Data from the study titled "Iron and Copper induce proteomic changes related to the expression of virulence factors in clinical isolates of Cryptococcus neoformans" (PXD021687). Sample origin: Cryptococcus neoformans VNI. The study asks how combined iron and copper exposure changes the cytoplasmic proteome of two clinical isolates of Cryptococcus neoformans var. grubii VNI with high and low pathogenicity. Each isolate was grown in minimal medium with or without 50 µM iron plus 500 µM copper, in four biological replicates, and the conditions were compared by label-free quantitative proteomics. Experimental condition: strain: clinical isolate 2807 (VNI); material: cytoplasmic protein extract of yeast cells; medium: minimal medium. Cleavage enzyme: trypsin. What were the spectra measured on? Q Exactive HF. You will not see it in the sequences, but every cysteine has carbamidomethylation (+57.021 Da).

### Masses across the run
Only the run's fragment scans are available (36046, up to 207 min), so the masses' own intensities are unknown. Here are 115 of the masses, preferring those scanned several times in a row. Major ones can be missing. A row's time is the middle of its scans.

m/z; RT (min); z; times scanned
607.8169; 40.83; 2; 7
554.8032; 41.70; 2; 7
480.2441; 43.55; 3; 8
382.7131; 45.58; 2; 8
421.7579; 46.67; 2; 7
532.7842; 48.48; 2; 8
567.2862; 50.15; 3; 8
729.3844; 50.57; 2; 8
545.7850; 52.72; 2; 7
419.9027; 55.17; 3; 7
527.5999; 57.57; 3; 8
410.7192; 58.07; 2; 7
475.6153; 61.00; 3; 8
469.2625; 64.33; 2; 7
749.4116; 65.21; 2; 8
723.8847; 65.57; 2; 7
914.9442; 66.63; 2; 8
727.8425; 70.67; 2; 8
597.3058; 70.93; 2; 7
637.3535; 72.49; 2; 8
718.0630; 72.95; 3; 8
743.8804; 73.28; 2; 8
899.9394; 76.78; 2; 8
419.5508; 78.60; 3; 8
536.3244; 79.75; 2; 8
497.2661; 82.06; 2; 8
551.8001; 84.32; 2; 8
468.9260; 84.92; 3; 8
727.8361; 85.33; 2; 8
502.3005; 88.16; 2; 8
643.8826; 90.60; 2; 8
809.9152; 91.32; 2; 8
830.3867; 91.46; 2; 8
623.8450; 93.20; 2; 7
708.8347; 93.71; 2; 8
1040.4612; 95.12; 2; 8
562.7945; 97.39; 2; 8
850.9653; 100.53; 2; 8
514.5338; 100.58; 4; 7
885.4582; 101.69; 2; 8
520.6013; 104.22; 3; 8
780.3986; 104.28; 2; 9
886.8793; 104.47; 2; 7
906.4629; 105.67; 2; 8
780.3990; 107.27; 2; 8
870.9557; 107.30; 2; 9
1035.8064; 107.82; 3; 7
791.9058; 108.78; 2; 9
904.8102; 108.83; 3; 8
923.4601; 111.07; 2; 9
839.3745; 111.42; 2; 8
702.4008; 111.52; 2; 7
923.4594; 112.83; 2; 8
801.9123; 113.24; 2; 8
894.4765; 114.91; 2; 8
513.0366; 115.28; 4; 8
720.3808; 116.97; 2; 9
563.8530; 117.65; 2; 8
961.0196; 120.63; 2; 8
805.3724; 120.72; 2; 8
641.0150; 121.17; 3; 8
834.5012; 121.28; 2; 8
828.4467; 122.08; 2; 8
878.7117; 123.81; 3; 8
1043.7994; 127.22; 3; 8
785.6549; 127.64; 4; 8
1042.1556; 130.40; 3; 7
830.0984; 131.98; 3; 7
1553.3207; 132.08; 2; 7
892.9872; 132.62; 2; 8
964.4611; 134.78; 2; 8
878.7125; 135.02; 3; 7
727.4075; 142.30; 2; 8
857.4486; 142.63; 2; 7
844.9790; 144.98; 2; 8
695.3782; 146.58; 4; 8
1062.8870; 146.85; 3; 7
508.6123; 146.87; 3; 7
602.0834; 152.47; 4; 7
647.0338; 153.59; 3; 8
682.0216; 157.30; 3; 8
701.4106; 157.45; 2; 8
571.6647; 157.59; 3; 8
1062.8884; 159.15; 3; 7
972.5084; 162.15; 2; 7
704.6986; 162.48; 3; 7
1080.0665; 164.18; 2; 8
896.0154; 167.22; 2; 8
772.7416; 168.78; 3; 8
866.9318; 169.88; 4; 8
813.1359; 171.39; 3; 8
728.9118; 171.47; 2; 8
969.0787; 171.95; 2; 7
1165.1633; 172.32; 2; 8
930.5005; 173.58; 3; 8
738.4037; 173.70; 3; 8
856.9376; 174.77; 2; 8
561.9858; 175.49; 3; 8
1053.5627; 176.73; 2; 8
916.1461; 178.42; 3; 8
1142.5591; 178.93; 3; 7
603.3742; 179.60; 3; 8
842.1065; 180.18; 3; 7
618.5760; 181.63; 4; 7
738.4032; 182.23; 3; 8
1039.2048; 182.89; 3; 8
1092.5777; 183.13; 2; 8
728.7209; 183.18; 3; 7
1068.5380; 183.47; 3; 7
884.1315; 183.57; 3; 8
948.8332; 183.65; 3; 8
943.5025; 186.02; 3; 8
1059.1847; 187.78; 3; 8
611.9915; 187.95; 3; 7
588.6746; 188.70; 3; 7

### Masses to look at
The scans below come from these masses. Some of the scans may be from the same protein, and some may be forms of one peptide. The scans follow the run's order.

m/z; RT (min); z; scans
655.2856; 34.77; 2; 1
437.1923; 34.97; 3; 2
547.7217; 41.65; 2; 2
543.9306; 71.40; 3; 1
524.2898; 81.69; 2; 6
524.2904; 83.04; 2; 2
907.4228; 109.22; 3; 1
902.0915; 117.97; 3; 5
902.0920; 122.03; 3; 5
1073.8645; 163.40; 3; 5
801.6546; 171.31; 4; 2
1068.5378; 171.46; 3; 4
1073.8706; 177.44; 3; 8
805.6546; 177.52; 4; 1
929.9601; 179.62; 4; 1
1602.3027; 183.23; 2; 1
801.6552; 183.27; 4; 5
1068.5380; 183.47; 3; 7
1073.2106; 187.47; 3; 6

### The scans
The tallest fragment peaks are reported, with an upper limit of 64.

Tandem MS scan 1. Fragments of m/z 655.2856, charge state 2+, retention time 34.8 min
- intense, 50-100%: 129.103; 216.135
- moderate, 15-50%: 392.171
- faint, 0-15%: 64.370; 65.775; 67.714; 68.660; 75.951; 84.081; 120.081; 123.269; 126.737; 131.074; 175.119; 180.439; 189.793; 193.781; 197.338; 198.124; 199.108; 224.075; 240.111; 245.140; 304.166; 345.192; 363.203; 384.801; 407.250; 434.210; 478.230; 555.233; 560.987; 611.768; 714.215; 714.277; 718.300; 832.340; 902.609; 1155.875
Top candidate: SKFDNYYGCR, almost certain
Fragment assignments: 216.135 [b2] | 392.171 [y3] | 363.203 [b3] | 555.233 [y4] | 198.124 [b2-H2O] | 478.230 [b4] | 345.192 [b3-H2O] | 84.081 [K-NH3 immonium] | 832.340 [y6] | 175.119 [y1] | 718.300 [y5] | 611.768 [y9++] | 199.108 [b2-NH3] | 120.081 [F immonium]

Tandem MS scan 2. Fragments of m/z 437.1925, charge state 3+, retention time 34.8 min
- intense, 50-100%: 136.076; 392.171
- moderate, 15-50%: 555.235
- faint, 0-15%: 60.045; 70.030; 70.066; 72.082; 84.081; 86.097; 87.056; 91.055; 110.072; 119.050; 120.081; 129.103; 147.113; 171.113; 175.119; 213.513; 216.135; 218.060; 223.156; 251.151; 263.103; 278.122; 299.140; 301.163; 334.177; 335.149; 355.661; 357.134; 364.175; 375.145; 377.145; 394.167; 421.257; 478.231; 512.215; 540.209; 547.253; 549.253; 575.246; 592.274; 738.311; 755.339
The same neutral mass as scan 1, at another charge and at about the same time. The peaks in common include scan 1's b2, b4, y1, y3 and y4.
Top candidate: SKFDNYYGCR, almost certain
Fragment assignments: 136.076 [Y immonium] | 392.171 [y3] | 555.235 [y4] | 592.274 [b5] | 175.119 [y1] | 120.081 [F immonium] | 84.081 [K-NH3 immonium] | 575.246 [b5-NH3] | 216.135 [b2] | 335.149 [y2] | 755.339 [b6] | 278.122 [y4++] | 738.311 [b6-NH3] | 478.231 [b4] | 60.045 [a1] | 87.056 [N immonium] | 377.145 [int. FDN] | 375.145 [y3-NH3] | 218.060 [int. GC] | 540.209 [int. FDNY] | 263.103 [int. FD]

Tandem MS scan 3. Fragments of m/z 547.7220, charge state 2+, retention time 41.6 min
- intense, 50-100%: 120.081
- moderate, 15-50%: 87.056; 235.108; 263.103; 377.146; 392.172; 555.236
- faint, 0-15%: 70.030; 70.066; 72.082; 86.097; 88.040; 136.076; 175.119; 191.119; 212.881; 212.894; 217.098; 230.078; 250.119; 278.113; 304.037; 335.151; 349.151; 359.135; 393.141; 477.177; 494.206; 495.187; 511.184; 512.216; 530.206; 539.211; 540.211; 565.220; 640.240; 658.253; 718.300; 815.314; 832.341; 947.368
Compared with scan 2, this peptide measures about 215.13 Da lighter. Recurring here: that scan's y1, y2, y3 and y4. Moved by the same mass: that scan's b4 to 263.103 (b2 here), b5 to 377.146 (b3 here), b6 to 540.211 (b4 here).
Top candidate: FDNYYGCR, almost certain
Fragment assignments: 120.081 [F immonium] | 555.236 [y4] | 392.172 [y3] | 263.103 [b2] | 235.108 [a2] | 377.146 [b3] | 87.056 [N immonium] | 718.300 [y5] | 832.341 [y6] | 250.119 [int. NY-CO] | 512.216 [a4] | 175.119 [y1] | 136.076 [Y immonium] | 278.113 [int. NY] | 540.211 [b4] | 393.141 [int. DNY] | 88.040 [D immonium] | 230.078 [int. DN] | 335.151 [y2] | 539.211 [precursor-NH3++] | 815.314 [y6-NH3] | 349.151 [a3] | 947.368 [y7] | 359.135 [b3-H2O]

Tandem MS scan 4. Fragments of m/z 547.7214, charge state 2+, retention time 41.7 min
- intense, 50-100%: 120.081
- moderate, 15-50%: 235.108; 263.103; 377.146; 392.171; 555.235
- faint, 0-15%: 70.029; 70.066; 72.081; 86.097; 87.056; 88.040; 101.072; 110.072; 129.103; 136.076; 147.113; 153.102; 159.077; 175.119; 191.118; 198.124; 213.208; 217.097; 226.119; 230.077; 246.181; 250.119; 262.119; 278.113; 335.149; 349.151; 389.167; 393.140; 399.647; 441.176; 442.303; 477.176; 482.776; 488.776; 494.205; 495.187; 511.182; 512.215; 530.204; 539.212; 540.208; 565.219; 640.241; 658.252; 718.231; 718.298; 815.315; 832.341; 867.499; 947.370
The same precursor as scan 3 and at about the same time. The peaks in common include scan 3's b4, y1, y2, y3, y4, y5, y6 and y7.
Top candidate: FDNYYGCR, almost certain
Fragment assignments: 120.081 [F immonium] | 555.235 [y4] | 392.171 [y3] | 263.103 [b2] | 235.108 [a2] | 377.146 [b3] | 87.056 [N immonium] | 718.298 [y5] | 832.341 [y6] | 250.119 [int. NY-CO] | 512.215 [a4] | 175.119 [y1] | 136.076 [Y immonium] | 540.208 [b4] | 335.149 [y2] | 230.077 [int. DN] | 88.040 [D immonium] | 278.113 [int. NY] | 393.140 [int. DNY] | 815.315 [y6-NH3] | 349.151 [a3] | 947.370 [y7] | 539.212 [precursor-NH3++] | 441.176 [int. NYY]

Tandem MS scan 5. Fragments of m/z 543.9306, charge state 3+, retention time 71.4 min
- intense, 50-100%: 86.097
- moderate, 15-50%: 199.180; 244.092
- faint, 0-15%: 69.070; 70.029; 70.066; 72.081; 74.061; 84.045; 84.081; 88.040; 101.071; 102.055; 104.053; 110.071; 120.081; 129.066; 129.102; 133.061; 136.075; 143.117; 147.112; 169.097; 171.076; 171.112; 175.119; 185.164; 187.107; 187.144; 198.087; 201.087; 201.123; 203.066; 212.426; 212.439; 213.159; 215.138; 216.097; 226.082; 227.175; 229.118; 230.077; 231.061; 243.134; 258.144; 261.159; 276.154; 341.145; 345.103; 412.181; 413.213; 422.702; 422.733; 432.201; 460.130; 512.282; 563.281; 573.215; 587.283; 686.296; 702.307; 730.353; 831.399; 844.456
Top candidate: ILDDGGDLTSMVHEK, almost certain
Fragment assignments: 86.097 [L/I immonium] | 199.180 [a2] | 72.081 [V immonium] | 227.175 [b2] | 74.061 [y1++] | 129.102 [y1-H2O] | 147.112 [y1] | 413.213 [y3] | 702.307 [y13++] | 730.353 [y6] | 187.144 [int. LT-CO] | 201.123 [int. LD-CO] | 229.118 [int. LD] | 276.154 [y2] | 102.055 [E immonium] | 215.138 [int. LT] | 345.103 [int. DDGG] | 231.061 [int. DD] | 110.071 [H immonium] | 512.282 [y4] | 84.081 [K-NH3 immonium] | 84.045 [E-H2O immonium] | 587.283 [y11++] | 258.144 [y2-H2O] | 104.053 [M immonium] | 88.040 [D immonium] | 831.399 [y7] | 686.296 [b7] | 230.077 [int. DGG] | 203.066 [int. DD-CO]

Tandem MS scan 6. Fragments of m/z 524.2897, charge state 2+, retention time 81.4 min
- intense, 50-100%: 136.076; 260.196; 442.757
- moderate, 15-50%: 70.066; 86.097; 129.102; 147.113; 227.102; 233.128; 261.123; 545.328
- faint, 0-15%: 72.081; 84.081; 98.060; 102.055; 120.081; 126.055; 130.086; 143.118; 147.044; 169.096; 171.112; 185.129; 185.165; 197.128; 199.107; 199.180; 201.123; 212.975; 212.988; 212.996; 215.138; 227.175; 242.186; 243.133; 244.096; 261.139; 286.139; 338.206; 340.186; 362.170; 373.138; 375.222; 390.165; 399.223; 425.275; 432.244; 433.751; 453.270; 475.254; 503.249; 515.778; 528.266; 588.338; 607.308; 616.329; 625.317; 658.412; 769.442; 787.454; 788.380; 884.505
Top candidate: YPELLGDIK, almost certain
Fragment assignments: 260.196 [y2] | 136.076 [Y immonium] | 442.757 [y8++] | 70.066 [P immonium] | 233.128 [a2] | 147.113 [y1] | 261.123 [b2] | 86.097 [L/I immonium] | 129.102 [y1-H2O] | 545.328 [y5] | 227.102 [int. PE] | 432.244 [y4] | 625.317 [int. PELLGD] | 390.165 [b3] | 787.454 [y7] | 658.412 [y6] | 340.186 [int. PEL] | 130.086 [y1-NH3] | 242.186 [y2-H2O] | 788.380 [b7] | 503.249 [b4] | 199.107 [int. PE-CO] | 453.270 [int. PELL] | 616.329 [b5] | 475.254 [a4] | 884.505 [y8] | 84.081 [K-NH3 immonium] | 399.223 [int. LLGD] | 286.139 [int. LGD] | 102.055 [E immonium] | 515.778 [precursor-NH3++] | 433.751 [y8-H2O++] | 143.118 [int. LG-CO] | 588.338 [a5] | 199.180 [int. LL-CO] | 769.442 [y7-H2O] | 243.133 [int. EL] | 227.175 [int. LL] | 375.222 [y3] | 215.138 [int. EL-CO] | 362.170 [a3] | 171.112 [int. LG]

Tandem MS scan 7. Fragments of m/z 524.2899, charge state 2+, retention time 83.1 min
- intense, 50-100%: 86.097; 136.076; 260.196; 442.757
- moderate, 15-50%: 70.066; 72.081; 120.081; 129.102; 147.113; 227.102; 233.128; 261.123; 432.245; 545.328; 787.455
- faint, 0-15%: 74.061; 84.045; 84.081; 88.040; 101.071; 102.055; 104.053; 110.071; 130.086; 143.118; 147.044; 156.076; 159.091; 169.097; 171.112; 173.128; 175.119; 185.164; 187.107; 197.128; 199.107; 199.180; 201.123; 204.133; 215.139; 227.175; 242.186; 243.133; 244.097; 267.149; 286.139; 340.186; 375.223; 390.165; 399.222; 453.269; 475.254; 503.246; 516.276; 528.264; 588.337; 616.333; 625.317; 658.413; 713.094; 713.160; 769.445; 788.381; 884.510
The same precursor as scan 6, but 2 min later. Shared peaks include that scan's y2, y3, y4, y5, y6, y7, y8 and y8++.
Top candidate: YPELLGDIK, almost certain
Fragment assignments: 260.196 [y2] | 136.076 [Y immonium] | 442.757 [y8++] | 86.097 [L/I immonium] | 70.066 [P immonium] | 147.113 [y1] | 129.102 [y1-H2O] | 233.128 [a2] | 261.123 [b2] | 432.245 [y4] | 227.102 [int. PE] | 787.455 [y7] | 545.328 [y5] | 625.317 [int. PELLGD] | 658.413 [y6] | 390.165 [b3] | 340.186 [int. PEL] | 84.081 [K-NH3 immonium] | 130.086 [y1-NH3] | 215.139 [int. EL-CO] | 199.180 [int. LL-CO] | 242.186 [y2-H2O] | 788.381 [b7] | 199.107 [int. PE-CO] | 503.246 [b4] | 102.055 [E immonium] | 616.333 [b5] | 227.175 [int. LL] | 243.133 [int. EL] | 884.510 [y8] | 475.254 [a4] | 143.118 [int. LG-CO] | 375.223 [y3] | 399.222 [int. LLGD] | 453.269 [int. PELL] | 588.337 [a5] | 88.040 [D immonium] | 84.045 [E-H2O immonium] | 769.445 [y7-H2O] | 171.112 [int. LG] | 286.139 [int. LGD]

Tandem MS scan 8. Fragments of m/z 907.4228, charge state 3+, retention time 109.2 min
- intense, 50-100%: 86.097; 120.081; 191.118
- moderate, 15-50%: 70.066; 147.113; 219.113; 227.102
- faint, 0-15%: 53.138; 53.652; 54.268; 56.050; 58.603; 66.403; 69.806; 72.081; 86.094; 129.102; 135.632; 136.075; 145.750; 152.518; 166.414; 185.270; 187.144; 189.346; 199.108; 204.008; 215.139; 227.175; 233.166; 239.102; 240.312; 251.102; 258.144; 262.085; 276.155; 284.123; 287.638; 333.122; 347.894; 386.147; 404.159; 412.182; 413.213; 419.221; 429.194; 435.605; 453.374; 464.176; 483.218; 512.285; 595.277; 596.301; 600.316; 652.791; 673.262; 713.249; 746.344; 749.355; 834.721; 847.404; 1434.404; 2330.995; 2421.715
Against scan 5, this peptide measures about 1090.48 Da heavier. Shared peaks include scan 5's y1, y2, y3 and y4.
Top candidate: AFPEGQALNM[Oxidation]ILDDGGDLTSM[Oxidation]VHEK, highly likely
Fragment assignments: 191.118 [a2] | 86.097 [L/I immonium] | 120.081 [F immonium] | 219.113 [b2] | 70.066 [P immonium] | 227.102 [int. PE] | 147.113 [y1] | 72.081 [V immonium] | 412.182 [int. PEGQ] | 215.139 [int. LT] | 276.155 [y2] | 199.108 [int. PE-CO] | 187.144 [int. LT-CO] | 834.721 [y23+++] | 413.213 [y3] | 483.218 [int. PEGQA] | 596.301 [int. PEGQAL] | 746.344 [y6] | 595.277 [y11++] | 262.085 [int. NM[Oxidation]] | 284.123 [int. PEG] | 129.102 [y1-H2O] | 847.404 [y7] | 652.791 [y12++] | 258.144 [y2-H2O] | 227.175 [int. IL] | 512.285 [y4]

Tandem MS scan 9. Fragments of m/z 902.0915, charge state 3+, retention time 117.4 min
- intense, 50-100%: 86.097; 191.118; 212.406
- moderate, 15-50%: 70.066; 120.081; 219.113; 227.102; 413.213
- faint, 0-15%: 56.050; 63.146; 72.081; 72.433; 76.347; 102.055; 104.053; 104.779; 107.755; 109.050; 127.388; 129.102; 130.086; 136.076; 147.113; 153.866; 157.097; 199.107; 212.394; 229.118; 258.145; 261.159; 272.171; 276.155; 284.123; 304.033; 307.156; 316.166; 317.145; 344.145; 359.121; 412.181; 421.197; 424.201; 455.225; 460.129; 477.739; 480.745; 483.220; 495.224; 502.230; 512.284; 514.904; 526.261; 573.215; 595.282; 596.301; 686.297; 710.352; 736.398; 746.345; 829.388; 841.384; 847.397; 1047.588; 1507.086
Relative to scan 8, this peptide measures about 15.99 Da lighter. Shared peaks include scan 8's b2, y1, y2, y3, y4, y6, y7 and y11++.
Top candidate: AFPEGQALNMILDDGGDLTSM[Oxidation]VHEK, highly likely
Fragment assignments: 191.118 [a2] | 86.097 [L/I immonium] | 219.113 [b2] | 120.081 [F immonium] | 227.102 [int. PE] | 70.066 [P immonium] | 413.213 [y3] | 129.102 [y1-H2O] | 412.181 [int. PEGQ] | 199.107 [int. PE-CO] | 104.053 [M immonium] | 276.155 [y2] | 147.113 [y1] | 596.301 [int. PEGQAL] | 829.388 [y7-H2O] | 284.123 [int. PEG] | 424.201 [y7++] | 483.220 [int. PEGQA] | 72.081 [V immonium] | 512.284 [y4] | 480.745 [y8++] | 847.397 [y7] | 595.282 [y11++] | 746.345 [y6] | 258.145 [y2-H2O] | 344.145 [int. LDD] | 229.118 [int. LD] | 316.166 [b3] | 130.086 [y1-NH3] | 102.055 [E immonium] | 502.230 [b5]

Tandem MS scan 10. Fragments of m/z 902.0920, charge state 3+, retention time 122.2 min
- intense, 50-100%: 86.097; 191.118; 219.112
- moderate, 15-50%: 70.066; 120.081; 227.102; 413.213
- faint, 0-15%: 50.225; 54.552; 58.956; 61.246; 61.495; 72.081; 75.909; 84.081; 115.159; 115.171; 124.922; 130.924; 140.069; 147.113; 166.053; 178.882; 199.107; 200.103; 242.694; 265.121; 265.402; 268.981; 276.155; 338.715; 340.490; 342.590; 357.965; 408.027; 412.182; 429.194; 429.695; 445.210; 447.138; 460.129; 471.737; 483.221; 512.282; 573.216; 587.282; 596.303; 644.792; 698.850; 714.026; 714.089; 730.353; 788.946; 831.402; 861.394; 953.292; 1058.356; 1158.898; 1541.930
The same precursor as scan 9, but 5 min later. A modification may sit on another residue here, which would move the fragments between the two sites. Recurring here: scan 9's b2, y1, y2, y3 and y4.
Top candidate: AFPEGQALNM[Oxidation]ILDDGGDLTSMVHEK, highly likely
Fragment assignments: 191.118 [a2] | 86.097 [L/I immonium] | 219.112 [b2] | 120.081 [F immonium] | 227.102 [int. PE] | 70.066 [P immonium] | 413.213 [y3] | 412.182 [int. PEGQ] | 199.107 [int. PE-CO] | 72.081 [V immonium] | 596.303 [int. PEGQAL] | 276.155 [y2] | 587.282 [y11++] | 512.282 [y4] | 831.402 [y7] | 147.113 [y1] | 483.221 [int. PEGQA] | 730.353 [y6] | 445.210 [b4] | 644.792 [y12++] | 84.081 [K-NH3 immonium] | 200.103 [int. QA]

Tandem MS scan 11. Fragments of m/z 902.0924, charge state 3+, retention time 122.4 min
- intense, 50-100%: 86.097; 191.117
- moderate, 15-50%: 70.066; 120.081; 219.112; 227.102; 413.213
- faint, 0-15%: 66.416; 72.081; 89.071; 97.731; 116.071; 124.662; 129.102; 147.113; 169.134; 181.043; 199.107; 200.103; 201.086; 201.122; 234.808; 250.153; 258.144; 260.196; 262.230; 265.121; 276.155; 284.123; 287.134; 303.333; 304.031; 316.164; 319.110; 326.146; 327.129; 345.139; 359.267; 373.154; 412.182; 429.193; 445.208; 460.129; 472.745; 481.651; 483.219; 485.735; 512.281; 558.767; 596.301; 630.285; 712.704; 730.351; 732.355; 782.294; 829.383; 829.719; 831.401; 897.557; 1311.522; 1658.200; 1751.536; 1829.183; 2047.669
The same precursor as scan 10 and at about the same time. Shared peaks include scan 10's b2, b4, y1, y2, y3, y4, y6 and y7.
Top candidate: AFPEGQALNM[Oxidation]ILDDGGDLTSMVHEK, almost certain
Fragment assignments: 191.117 [a2] | 86.097 [L/I immonium] | 120.081 [F immonium] | 219.112 [b2] | 70.066 [P immonium] | 227.102 [int. PE] | 413.213 [y3] | 147.113 [y1] | 200.103 [int. QA] | 412.182 [int. PEGQ] | 276.155 [y2] | 199.107 [int. PE-CO] | 72.081 [V immonium] | 512.281 [y4] | 829.719 [y23+++ M+1] | 596.301 [int. PEGQAL] | 284.123 [int. PEG] | 730.351 [y6] | 483.219 [int. PEGQA] | 445.208 [b4] | 472.745 [y8++] | 630.285 [b6] | 831.401 [y7] | 129.102 [y1-H2O] | 829.383 [y23+++] | 316.164 [b3] | 258.144 [y2-H2O] | 558.767 [y10++]

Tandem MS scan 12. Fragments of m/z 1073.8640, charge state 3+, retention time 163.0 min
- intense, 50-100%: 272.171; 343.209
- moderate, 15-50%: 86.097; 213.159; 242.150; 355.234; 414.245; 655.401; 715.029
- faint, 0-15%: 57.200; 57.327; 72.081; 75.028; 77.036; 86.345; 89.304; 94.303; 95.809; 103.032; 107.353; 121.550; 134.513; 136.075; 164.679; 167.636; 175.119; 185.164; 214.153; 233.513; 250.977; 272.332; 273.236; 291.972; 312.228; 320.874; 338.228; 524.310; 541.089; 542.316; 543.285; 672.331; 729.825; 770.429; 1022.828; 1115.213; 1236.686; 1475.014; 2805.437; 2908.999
Top candidate: VIVTEIDPINALQAAMAGYEVTTM[Oxidation]EEAAPR, about even or VIVTEIDPINALQAAM[Oxidation]AGYEVTTMEEAAPR, less likely
Fragment assignments (first sequence): 272.171 [y2] | 343.209 [y3] | 242.150 [int. LQ] | 86.097 [L/I immonium] | 414.245 [y4] | 213.159 [b2] | 655.401 [b6] | 175.119 [y1] | 312.228 [b3] | 770.429 [b7] | 542.316 [b5] | 672.331 [y6] | 524.310 [b5-H2O] | 72.081 [V immonium] | 214.153 [int. LQ-CO] | 136.075 [Y immonium] | 543.285 [y5] | 185.164 [a2]

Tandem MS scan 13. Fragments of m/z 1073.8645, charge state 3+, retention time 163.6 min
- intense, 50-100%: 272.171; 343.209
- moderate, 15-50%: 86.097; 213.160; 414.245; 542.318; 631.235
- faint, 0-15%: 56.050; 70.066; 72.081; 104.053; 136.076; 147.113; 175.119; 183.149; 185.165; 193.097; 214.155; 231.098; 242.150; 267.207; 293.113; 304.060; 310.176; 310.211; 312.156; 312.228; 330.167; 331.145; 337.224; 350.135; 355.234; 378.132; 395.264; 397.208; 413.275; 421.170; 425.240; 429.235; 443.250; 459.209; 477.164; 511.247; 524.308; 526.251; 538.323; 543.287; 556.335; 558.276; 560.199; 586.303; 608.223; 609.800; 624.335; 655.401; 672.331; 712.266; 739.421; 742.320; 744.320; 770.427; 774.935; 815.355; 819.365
Top candidate: VIVTEIDPINALQAAMAGYEVTTM[Oxidation]EEAAPR, highly likely
Fragment assignments: 272.171 [y2] | 343.209 [y3] | 213.160 [b2] | 414.245 [y4] | 542.318 [b5] | 86.097 [L/I immonium] | 312.228 [b3] | 655.401 [b6] | 242.150 [int. LQ] | 770.427 [b7] | 524.308 [b5-H2O] | 413.275 [b4] | 185.165 [a2] | 136.076 [Y immonium] | 443.250 [int. IVTE] | 175.119 [y1] | 72.081 [V immonium] | 672.331 [y6] | 543.287 [y5] | 70.066 [P immonium] | 459.209 [int. TEID] | 395.264 [b4-H2O] | 214.155 [int. LQ-CO] | 330.167 [int. VTE] | 819.365 [y7] | 350.135 [int. GYE] | 231.098 [int. TE] | 312.156 [int. VTE-H2O] | 293.113 [int. YE] | 378.132 [int. TM[Oxidation]E] | 331.145 [int. AMAG] | 104.053 [M immonium] | 421.170 [int. AGYE] | 477.164 [int. M[Oxidation]EEA]

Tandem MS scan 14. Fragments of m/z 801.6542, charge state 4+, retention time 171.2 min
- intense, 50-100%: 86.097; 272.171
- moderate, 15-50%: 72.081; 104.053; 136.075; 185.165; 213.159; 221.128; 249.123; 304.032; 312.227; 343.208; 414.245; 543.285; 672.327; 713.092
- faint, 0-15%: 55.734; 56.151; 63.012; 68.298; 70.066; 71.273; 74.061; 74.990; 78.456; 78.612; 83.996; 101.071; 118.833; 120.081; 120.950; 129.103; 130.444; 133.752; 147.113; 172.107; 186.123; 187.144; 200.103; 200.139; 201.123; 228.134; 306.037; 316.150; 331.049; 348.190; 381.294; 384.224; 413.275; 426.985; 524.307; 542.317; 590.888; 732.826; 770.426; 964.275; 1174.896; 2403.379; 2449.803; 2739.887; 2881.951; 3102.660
Compared with scan 13, this peptide measures about 15.98 Da lighter. Recurring here: that scan's b4, b5, b7, y2, y3, y4, y5 and y6.
Top candidate: VIVTEIDPINALQAAMAGYEVTTMEEAAPR, highly likely
Fragment assignments: 86.097 [L/I immonium] | 272.171 [y2] | 72.081 [V immonium] | 343.208 [y3] | 213.159 [b2] | 185.165 [a2] | 672.327 [y6] | 414.245 [y4] | 543.285 [y5] | 136.075 [Y immonium] | 312.227 [b3] | 104.053 [M immonium] | 74.061 [T immonium] | 542.317 [b5] | 201.123 [int. VT] | 70.066 [P immonium] | 200.139 [int. IN-CO] | 101.071 [Q immonium] | 524.307 [b5-H2O] | 200.103 [int. QA] | 228.134 [int. IN] | 770.426 [b7] | 172.107 [y3++] | 413.275 [b4] | 384.224 [int. ALQA]

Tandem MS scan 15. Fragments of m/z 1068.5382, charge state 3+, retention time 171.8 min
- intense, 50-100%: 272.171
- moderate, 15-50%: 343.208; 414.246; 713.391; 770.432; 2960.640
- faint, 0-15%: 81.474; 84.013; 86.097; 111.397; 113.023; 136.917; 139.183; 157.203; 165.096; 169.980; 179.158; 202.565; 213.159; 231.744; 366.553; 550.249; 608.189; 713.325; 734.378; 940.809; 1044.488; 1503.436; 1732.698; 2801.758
The same neutral mass as scan 14, in a different charge state. Shared peaks include scan 14's b2, b7, y2, y3 and y4.
Top candidate: VIVTEIDPINALQAAMAGYEVTTMEEAAPR, about even
Fragment assignments: 272.171 [y2] | 343.208 [y3] | 414.246 [y4] | 770.432 [b7] | 213.159 [b2] | 86.097 [L/I immonium]

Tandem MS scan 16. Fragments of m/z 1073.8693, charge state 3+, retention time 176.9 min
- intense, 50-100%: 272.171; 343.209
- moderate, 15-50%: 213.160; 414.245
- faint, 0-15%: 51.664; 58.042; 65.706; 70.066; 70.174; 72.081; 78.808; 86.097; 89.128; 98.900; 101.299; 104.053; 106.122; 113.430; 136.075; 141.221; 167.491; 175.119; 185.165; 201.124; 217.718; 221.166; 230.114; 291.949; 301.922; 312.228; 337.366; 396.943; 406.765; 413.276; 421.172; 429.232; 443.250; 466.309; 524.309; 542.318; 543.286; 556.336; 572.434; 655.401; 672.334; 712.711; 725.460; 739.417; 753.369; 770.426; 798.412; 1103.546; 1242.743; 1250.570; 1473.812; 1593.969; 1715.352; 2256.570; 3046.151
Top candidate: VIVTEIDPINALQAAM[Oxidation]AGYEVTTMEEAAPR, about even or VIVTEIDPINALQAAMAGYEVTTM[Oxidation]EEAAPR, about even
Fragment assignments (first sequence): 272.171 [y2] | 343.209 [y3] | 414.245 [y4] | 213.160 [b2] | 542.318 [b5] | 655.401 [b6] | 312.228 [b3] | 86.097 [L/I immonium] | 185.165 [a2] | 524.309 [b5-H2O] | 770.426 [b7] | 413.276 [b4] | 543.286 [y5] | 175.119 [y1] | 443.250 [int. IVTE] | 72.081 [V immonium] | 672.334 [y6] | 104.053 [M immonium] | 421.172 [int. AGYE] | 70.066 [P immonium] | 136.075 [Y immonium] | 201.124 [int. VT]

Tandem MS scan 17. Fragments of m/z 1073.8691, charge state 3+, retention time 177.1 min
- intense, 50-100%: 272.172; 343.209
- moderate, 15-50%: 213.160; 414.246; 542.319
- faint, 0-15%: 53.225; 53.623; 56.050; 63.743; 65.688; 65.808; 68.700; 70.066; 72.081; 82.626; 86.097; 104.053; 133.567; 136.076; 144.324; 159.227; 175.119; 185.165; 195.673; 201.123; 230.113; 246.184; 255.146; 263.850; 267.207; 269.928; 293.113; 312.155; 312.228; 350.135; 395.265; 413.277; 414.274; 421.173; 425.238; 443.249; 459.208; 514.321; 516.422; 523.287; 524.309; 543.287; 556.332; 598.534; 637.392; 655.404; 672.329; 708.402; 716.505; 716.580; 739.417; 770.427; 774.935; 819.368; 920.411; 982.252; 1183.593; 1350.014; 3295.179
The same precursor as scan 13, but 14 min later. The peaks in common include that scan's b7, y1, y2, y3, y4, y5, y6 and y7.
Top candidate: VIVTEIDPINALQAAMAGYEVTTM[Oxidation]EEAAPR, highly likely
Fragment assignments: 272.172 [y2] | 343.209 [y3] | 414.246 [y4] | 213.160 [b2] | 542.319 [b5] | 655.404 [b6] | 86.097 [L/I immonium] | 185.165 [a2] | 312.228 [b3] | 524.309 [b5-H2O] | 413.277 [b4] | 770.427 [b7] | 672.329 [y6] | 175.119 [y1] | 543.287 [y5] | 201.123 [int. VT] | 72.081 [V immonium] | 443.249 [int. IVTE] | 421.173 [int. AGYE] | 70.066 [P immonium] | 136.076 [Y immonium] | 819.368 [y7] | 920.411 [y8] | 395.265 [b4-H2O] | 104.053 [M immonium] | 350.135 [int. GYE] | 637.392 [b6-H2O] | 255.146 [y2-NH3] | 293.113 [int. YE] | 459.208 [int. TEID] | 514.321 [a5]

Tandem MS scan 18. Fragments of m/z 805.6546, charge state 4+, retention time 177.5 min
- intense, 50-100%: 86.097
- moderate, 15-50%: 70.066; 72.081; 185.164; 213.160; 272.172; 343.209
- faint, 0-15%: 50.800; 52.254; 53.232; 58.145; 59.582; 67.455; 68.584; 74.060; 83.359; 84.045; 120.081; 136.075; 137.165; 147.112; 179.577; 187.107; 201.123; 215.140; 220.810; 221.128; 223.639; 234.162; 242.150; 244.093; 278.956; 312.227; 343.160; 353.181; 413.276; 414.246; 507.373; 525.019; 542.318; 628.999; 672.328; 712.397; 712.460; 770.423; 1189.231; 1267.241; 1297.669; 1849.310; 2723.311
The same neutral mass as scan 17, at another charge and at about the same time. Recurring here: that scan's b3, b4, b5, b7, y2, y3, y4 and y6.
Top candidate: VIVTEIDPINALQAAMAGYEVTTM[Oxidation]EEAAPR, about even or VIVTEIDPINALQAAM[Oxidation]AGYEVTTMEEAAPR, less likely
Fragment assignments (first sequence): 86.097 [L/I immonium] | 72.081 [V immonium] | 272.172 [y2] | 213.160 [b2] | 343.209 [y3] | 185.164 [a2] | 70.066 [P immonium] | 312.227 [b3] | 414.246 [y4] | 201.123 [int. VT] | 136.075 [Y immonium] | 542.318 [b5] | 770.423 [b7] | 242.150 [int. LQ] | 672.328 [y6] | 84.045 [E-H2O immonium] | 74.060 [T immonium] | 413.276 [b4]

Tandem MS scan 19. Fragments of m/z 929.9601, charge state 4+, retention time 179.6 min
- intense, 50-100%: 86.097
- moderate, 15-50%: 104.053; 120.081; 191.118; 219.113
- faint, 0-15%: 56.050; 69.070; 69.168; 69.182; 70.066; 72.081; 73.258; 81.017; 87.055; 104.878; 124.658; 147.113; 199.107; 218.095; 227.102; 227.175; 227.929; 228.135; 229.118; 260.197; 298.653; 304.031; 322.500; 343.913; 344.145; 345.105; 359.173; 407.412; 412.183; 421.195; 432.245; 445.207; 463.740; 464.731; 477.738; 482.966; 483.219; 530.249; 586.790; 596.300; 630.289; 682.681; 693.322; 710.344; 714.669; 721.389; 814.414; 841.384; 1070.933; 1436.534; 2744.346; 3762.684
Relative to scan 7, this peptide measures about 2669.25 Da heavier. Recurring here: that scan's y1, y2 and y4.
Top candidate: AFPEGQALNMILDDGGDLTSMVHEKYPELLGDIK, about even
Fragment assignments: 86.097 [L/I immonium] | 191.118 [a2] | 219.113 [b2] | 104.053 [M immonium] | 120.081 [F immonium] | 260.197 [y2] | 70.066 [P immonium] | 72.081 [V immonium] | 227.102 [int. PE] | 344.145 [int. LDD] | 229.118 [int. LD] | 412.183 [int. PEGQ] | 359.173 [int. LNM] | 596.300 [int. PEGQAL] | 630.289 [b6] | 483.219 [int. PEGQA] | 147.113 [y1] | 445.207 [b4] | 345.105 [int. DDGG] | 228.135 [int. LN] | 227.175 [int. IL] | 814.414 [b8] | 721.389 [y12++] | 432.245 [y4] | 199.107 [int. PE-CO] | 87.055 [N immonium]

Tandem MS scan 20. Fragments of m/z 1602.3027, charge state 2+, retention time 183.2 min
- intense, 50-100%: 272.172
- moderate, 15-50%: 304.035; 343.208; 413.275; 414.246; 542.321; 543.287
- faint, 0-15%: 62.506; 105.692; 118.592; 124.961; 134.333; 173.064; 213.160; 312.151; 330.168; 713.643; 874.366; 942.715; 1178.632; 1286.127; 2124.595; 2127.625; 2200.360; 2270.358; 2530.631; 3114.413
The same neutral mass as scan 14, in a different charge state, but 12 min later. The peaks in common include that scan's b2, b4, b5, y2, y3, y4 and y5.
Top candidate: VIVTEIDPINALQAAMAGYEVTTMEEAAPR, about even
Fragment assignments: 272.172 [y2] | 343.208 [y3] | 414.246 [y4] | 542.321 [b5] | 413.275 [b4] | 543.287 [y5] | 213.160 [b2] | 330.168 [int. VTE]

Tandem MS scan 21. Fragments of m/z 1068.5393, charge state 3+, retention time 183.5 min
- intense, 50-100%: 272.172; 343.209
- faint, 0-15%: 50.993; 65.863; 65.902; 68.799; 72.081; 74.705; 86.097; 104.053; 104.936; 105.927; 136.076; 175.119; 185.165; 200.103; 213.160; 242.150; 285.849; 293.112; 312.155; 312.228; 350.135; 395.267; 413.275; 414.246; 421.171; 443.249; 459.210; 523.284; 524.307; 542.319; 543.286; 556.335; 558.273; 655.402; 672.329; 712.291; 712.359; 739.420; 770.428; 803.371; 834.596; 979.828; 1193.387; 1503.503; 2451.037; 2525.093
The same neutral mass as scan 14, at another charge, but 12 min later. Shared peaks include that scan's b4, b5, b7, y2, y3, y4, y5 and y6.
Top candidate: VIVTEIDPINALQAAMAGYEVTTMEEAAPR, highly likely
Fragment assignments: 272.172 [y2] | 343.209 [y3] | 213.160 [b2] | 414.246 [y4] | 543.286 [y5] | 672.329 [y6] | 312.228 [b3] | 542.319 [b5] | 655.402 [b6] | 524.307 [b5-H2O] | 185.165 [a2] | 770.428 [b7] | 86.097 [L/I immonium] | 413.275 [b4] | 175.119 [y1] | 443.249 [int. IVTE] | 421.171 [int. AGYE] | 104.053 [M immonium] | 803.371 [y7] | 136.076 [Y immonium] | 200.103 [int. QA] | 459.210 [int. TEID] | 395.267 [b4-H2O] | 242.150 [int. LQ] | 72.081 [V immonium] | 293.112 [int. YE] | 350.135 [int. GYE]

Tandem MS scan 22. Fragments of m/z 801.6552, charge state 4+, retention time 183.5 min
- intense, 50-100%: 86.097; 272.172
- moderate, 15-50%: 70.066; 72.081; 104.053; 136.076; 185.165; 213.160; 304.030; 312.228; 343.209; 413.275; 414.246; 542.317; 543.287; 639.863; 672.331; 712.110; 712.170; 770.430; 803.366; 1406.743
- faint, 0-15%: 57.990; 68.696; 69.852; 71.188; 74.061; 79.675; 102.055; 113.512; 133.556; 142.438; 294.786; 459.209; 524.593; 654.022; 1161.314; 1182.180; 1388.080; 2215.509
Same precursor as scan 14, but 12 min later. Shared peaks include scan 14's b4, b5, b7, y2, y3, y4, y5 and y6.
Top candidate: VIVTEIDPINALQAAMAGYEVTTMEEAAPR, highly likely
Fragment assignments: 86.097 [L/I immonium] | 272.172 [y2] | 72.081 [V immonium] | 343.209 [y3] | 213.160 [b2] | 672.331 [y6] | 185.165 [a2] | 312.228 [b3] | 543.287 [y5] | 104.053 [M immonium] | 414.246 [y4] | 803.366 [y7] | 542.317 [b5] | 136.076 [Y immonium] | 70.066 [P immonium] | 413.275 [b4] | 770.430 [b7] | 459.209 [int. TEID] | 102.055 [E immonium] | 74.061 [T immonium]

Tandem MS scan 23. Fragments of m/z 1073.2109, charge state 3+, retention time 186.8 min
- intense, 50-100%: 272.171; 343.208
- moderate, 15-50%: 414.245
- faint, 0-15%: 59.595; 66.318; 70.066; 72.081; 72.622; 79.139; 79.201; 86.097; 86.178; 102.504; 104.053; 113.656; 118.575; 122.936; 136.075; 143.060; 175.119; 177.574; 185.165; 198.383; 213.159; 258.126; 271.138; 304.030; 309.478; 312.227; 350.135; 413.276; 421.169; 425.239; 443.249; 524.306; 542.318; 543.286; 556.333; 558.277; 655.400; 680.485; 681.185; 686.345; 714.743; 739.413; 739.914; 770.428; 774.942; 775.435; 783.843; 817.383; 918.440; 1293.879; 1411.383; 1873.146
Top candidate: VIVTEIDPINALQAAMAGYEVTTME[Methyl]EAAPR, about even
Fragment assignments: 272.171 [y2] | 343.208 [y3] | 414.245 [y4] | 213.159 [b2] | 542.318 [b5] | 543.286 [y5] | 686.345 [y6] | 655.400 [b6] | 175.119 [y1] | 312.227 [b3] | 770.428 [b7] | 524.306 [b5-H2O] | 86.097 [L/I immonium] | 185.165 [a2] | 413.276 [b4] | 443.249 [int. IVTE] | 136.075 [Y immonium] | 72.081 [V immonium] | 70.066 [P immonium] | 817.383 [y7] | 421.169 [int. AGYE] | 918.440 [y8] | 104.053 [M immonium] | 350.135 [int. GYE] | 271.138 [int. QAA]

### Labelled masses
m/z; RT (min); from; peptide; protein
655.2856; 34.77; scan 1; SKFDNYYGCR; Adenosylhomocysteinase (J9VRJ9)
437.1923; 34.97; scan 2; SKFDNYYGCR; Adenosylhomocysteinase (J9VRJ9)
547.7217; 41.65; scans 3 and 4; FDNYYGCR; Adenosylhomocysteinase (J9VRJ9)
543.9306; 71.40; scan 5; ILDDGGDLTSMVHEK; Adenosylhomocysteinase (J9VRJ9)
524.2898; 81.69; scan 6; YPELLGDIK; Adenosylhomocysteinase (J9VRJ9)
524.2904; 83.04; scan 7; YPELLGDIK; Adenosylhomocysteinase (J9VRJ9)
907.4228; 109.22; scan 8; AFPEGQALNM[Oxidation]ILDDGGDLTSM[Oxidation]VHEK; Adenosylhomocysteinase (J9VRJ9)
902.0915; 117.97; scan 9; AFPEGQALNMILDDGGDLTSM[Oxidation]VHEK; Adenosylhomocysteinase (J9VRJ9)
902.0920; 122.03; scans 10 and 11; AFPEGQALNM[Oxidation]ILDDGGDLTSMVHEK; Adenosylhomocysteinase (J9VRJ9)
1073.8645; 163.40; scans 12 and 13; VIVTEIDPINALQAAMAGYEVTTM[Oxidation]EEAAPR; Adenosylhomocysteinase (J9VRJ9)
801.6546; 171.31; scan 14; VIVTEIDPINALQAAMAGYEVTTMEEAAPR; Adenosylhomocysteinase (J9VRJ9)
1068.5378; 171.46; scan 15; VIVTEIDPINALQAAMAGYEVTTMEEAAPR (uncertain); Adenosylhomocysteinase (J9VRJ9), if the peptide is right
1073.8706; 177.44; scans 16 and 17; VIVTEIDPINALQAAMAGYEVTTM[Oxidation]EEAAPR; Adenosylhomocysteinase (J9VRJ9)
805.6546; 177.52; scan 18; VIVTEIDPINALQAAMAGYEVTTM[Oxidation]EEAAPR (site uncertain); Adenosylhomocysteinase (J9VRJ9)
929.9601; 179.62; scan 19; AFPEGQALNMILDDGGDLTSMVHEKYPELLGDIK (uncertain); Adenosylhomocysteinase (J9VRJ9), if the peptide is right
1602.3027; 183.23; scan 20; VIVTEIDPINALQAAMAGYEVTTMEEAAPR (uncertain); Adenosylhomocysteinase (J9VRJ9), if the peptide is right
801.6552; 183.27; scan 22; VIVTEIDPINALQAAMAGYEVTTMEEAAPR; Adenosylhomocysteinase (J9VRJ9)
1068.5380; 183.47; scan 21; VIVTEIDPINALQAAMAGYEVTTMEEAAPR; Adenosylhomocysteinase (J9VRJ9)
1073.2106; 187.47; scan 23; VIVTEIDPINALQAAMAGYEVTTME[Methyl]EAAPR (only a guess); Adenosylhomocysteinase (J9VRJ9), if the peptide is right

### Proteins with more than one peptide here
- Scans 1, 2, 3, 4, 5, 6, 7, 8, 9, 10, 11, 12, 13, 14, 16, 17, 18, 21 and 22: 6 peptides of Adenosylhomocysteinase (CNAG_00886, J9VRJ9). These scans cover residues 117-150, 186-195 and 238-267 of its 431 residues. Scans 15, 19, 20 and 23 may belong here too.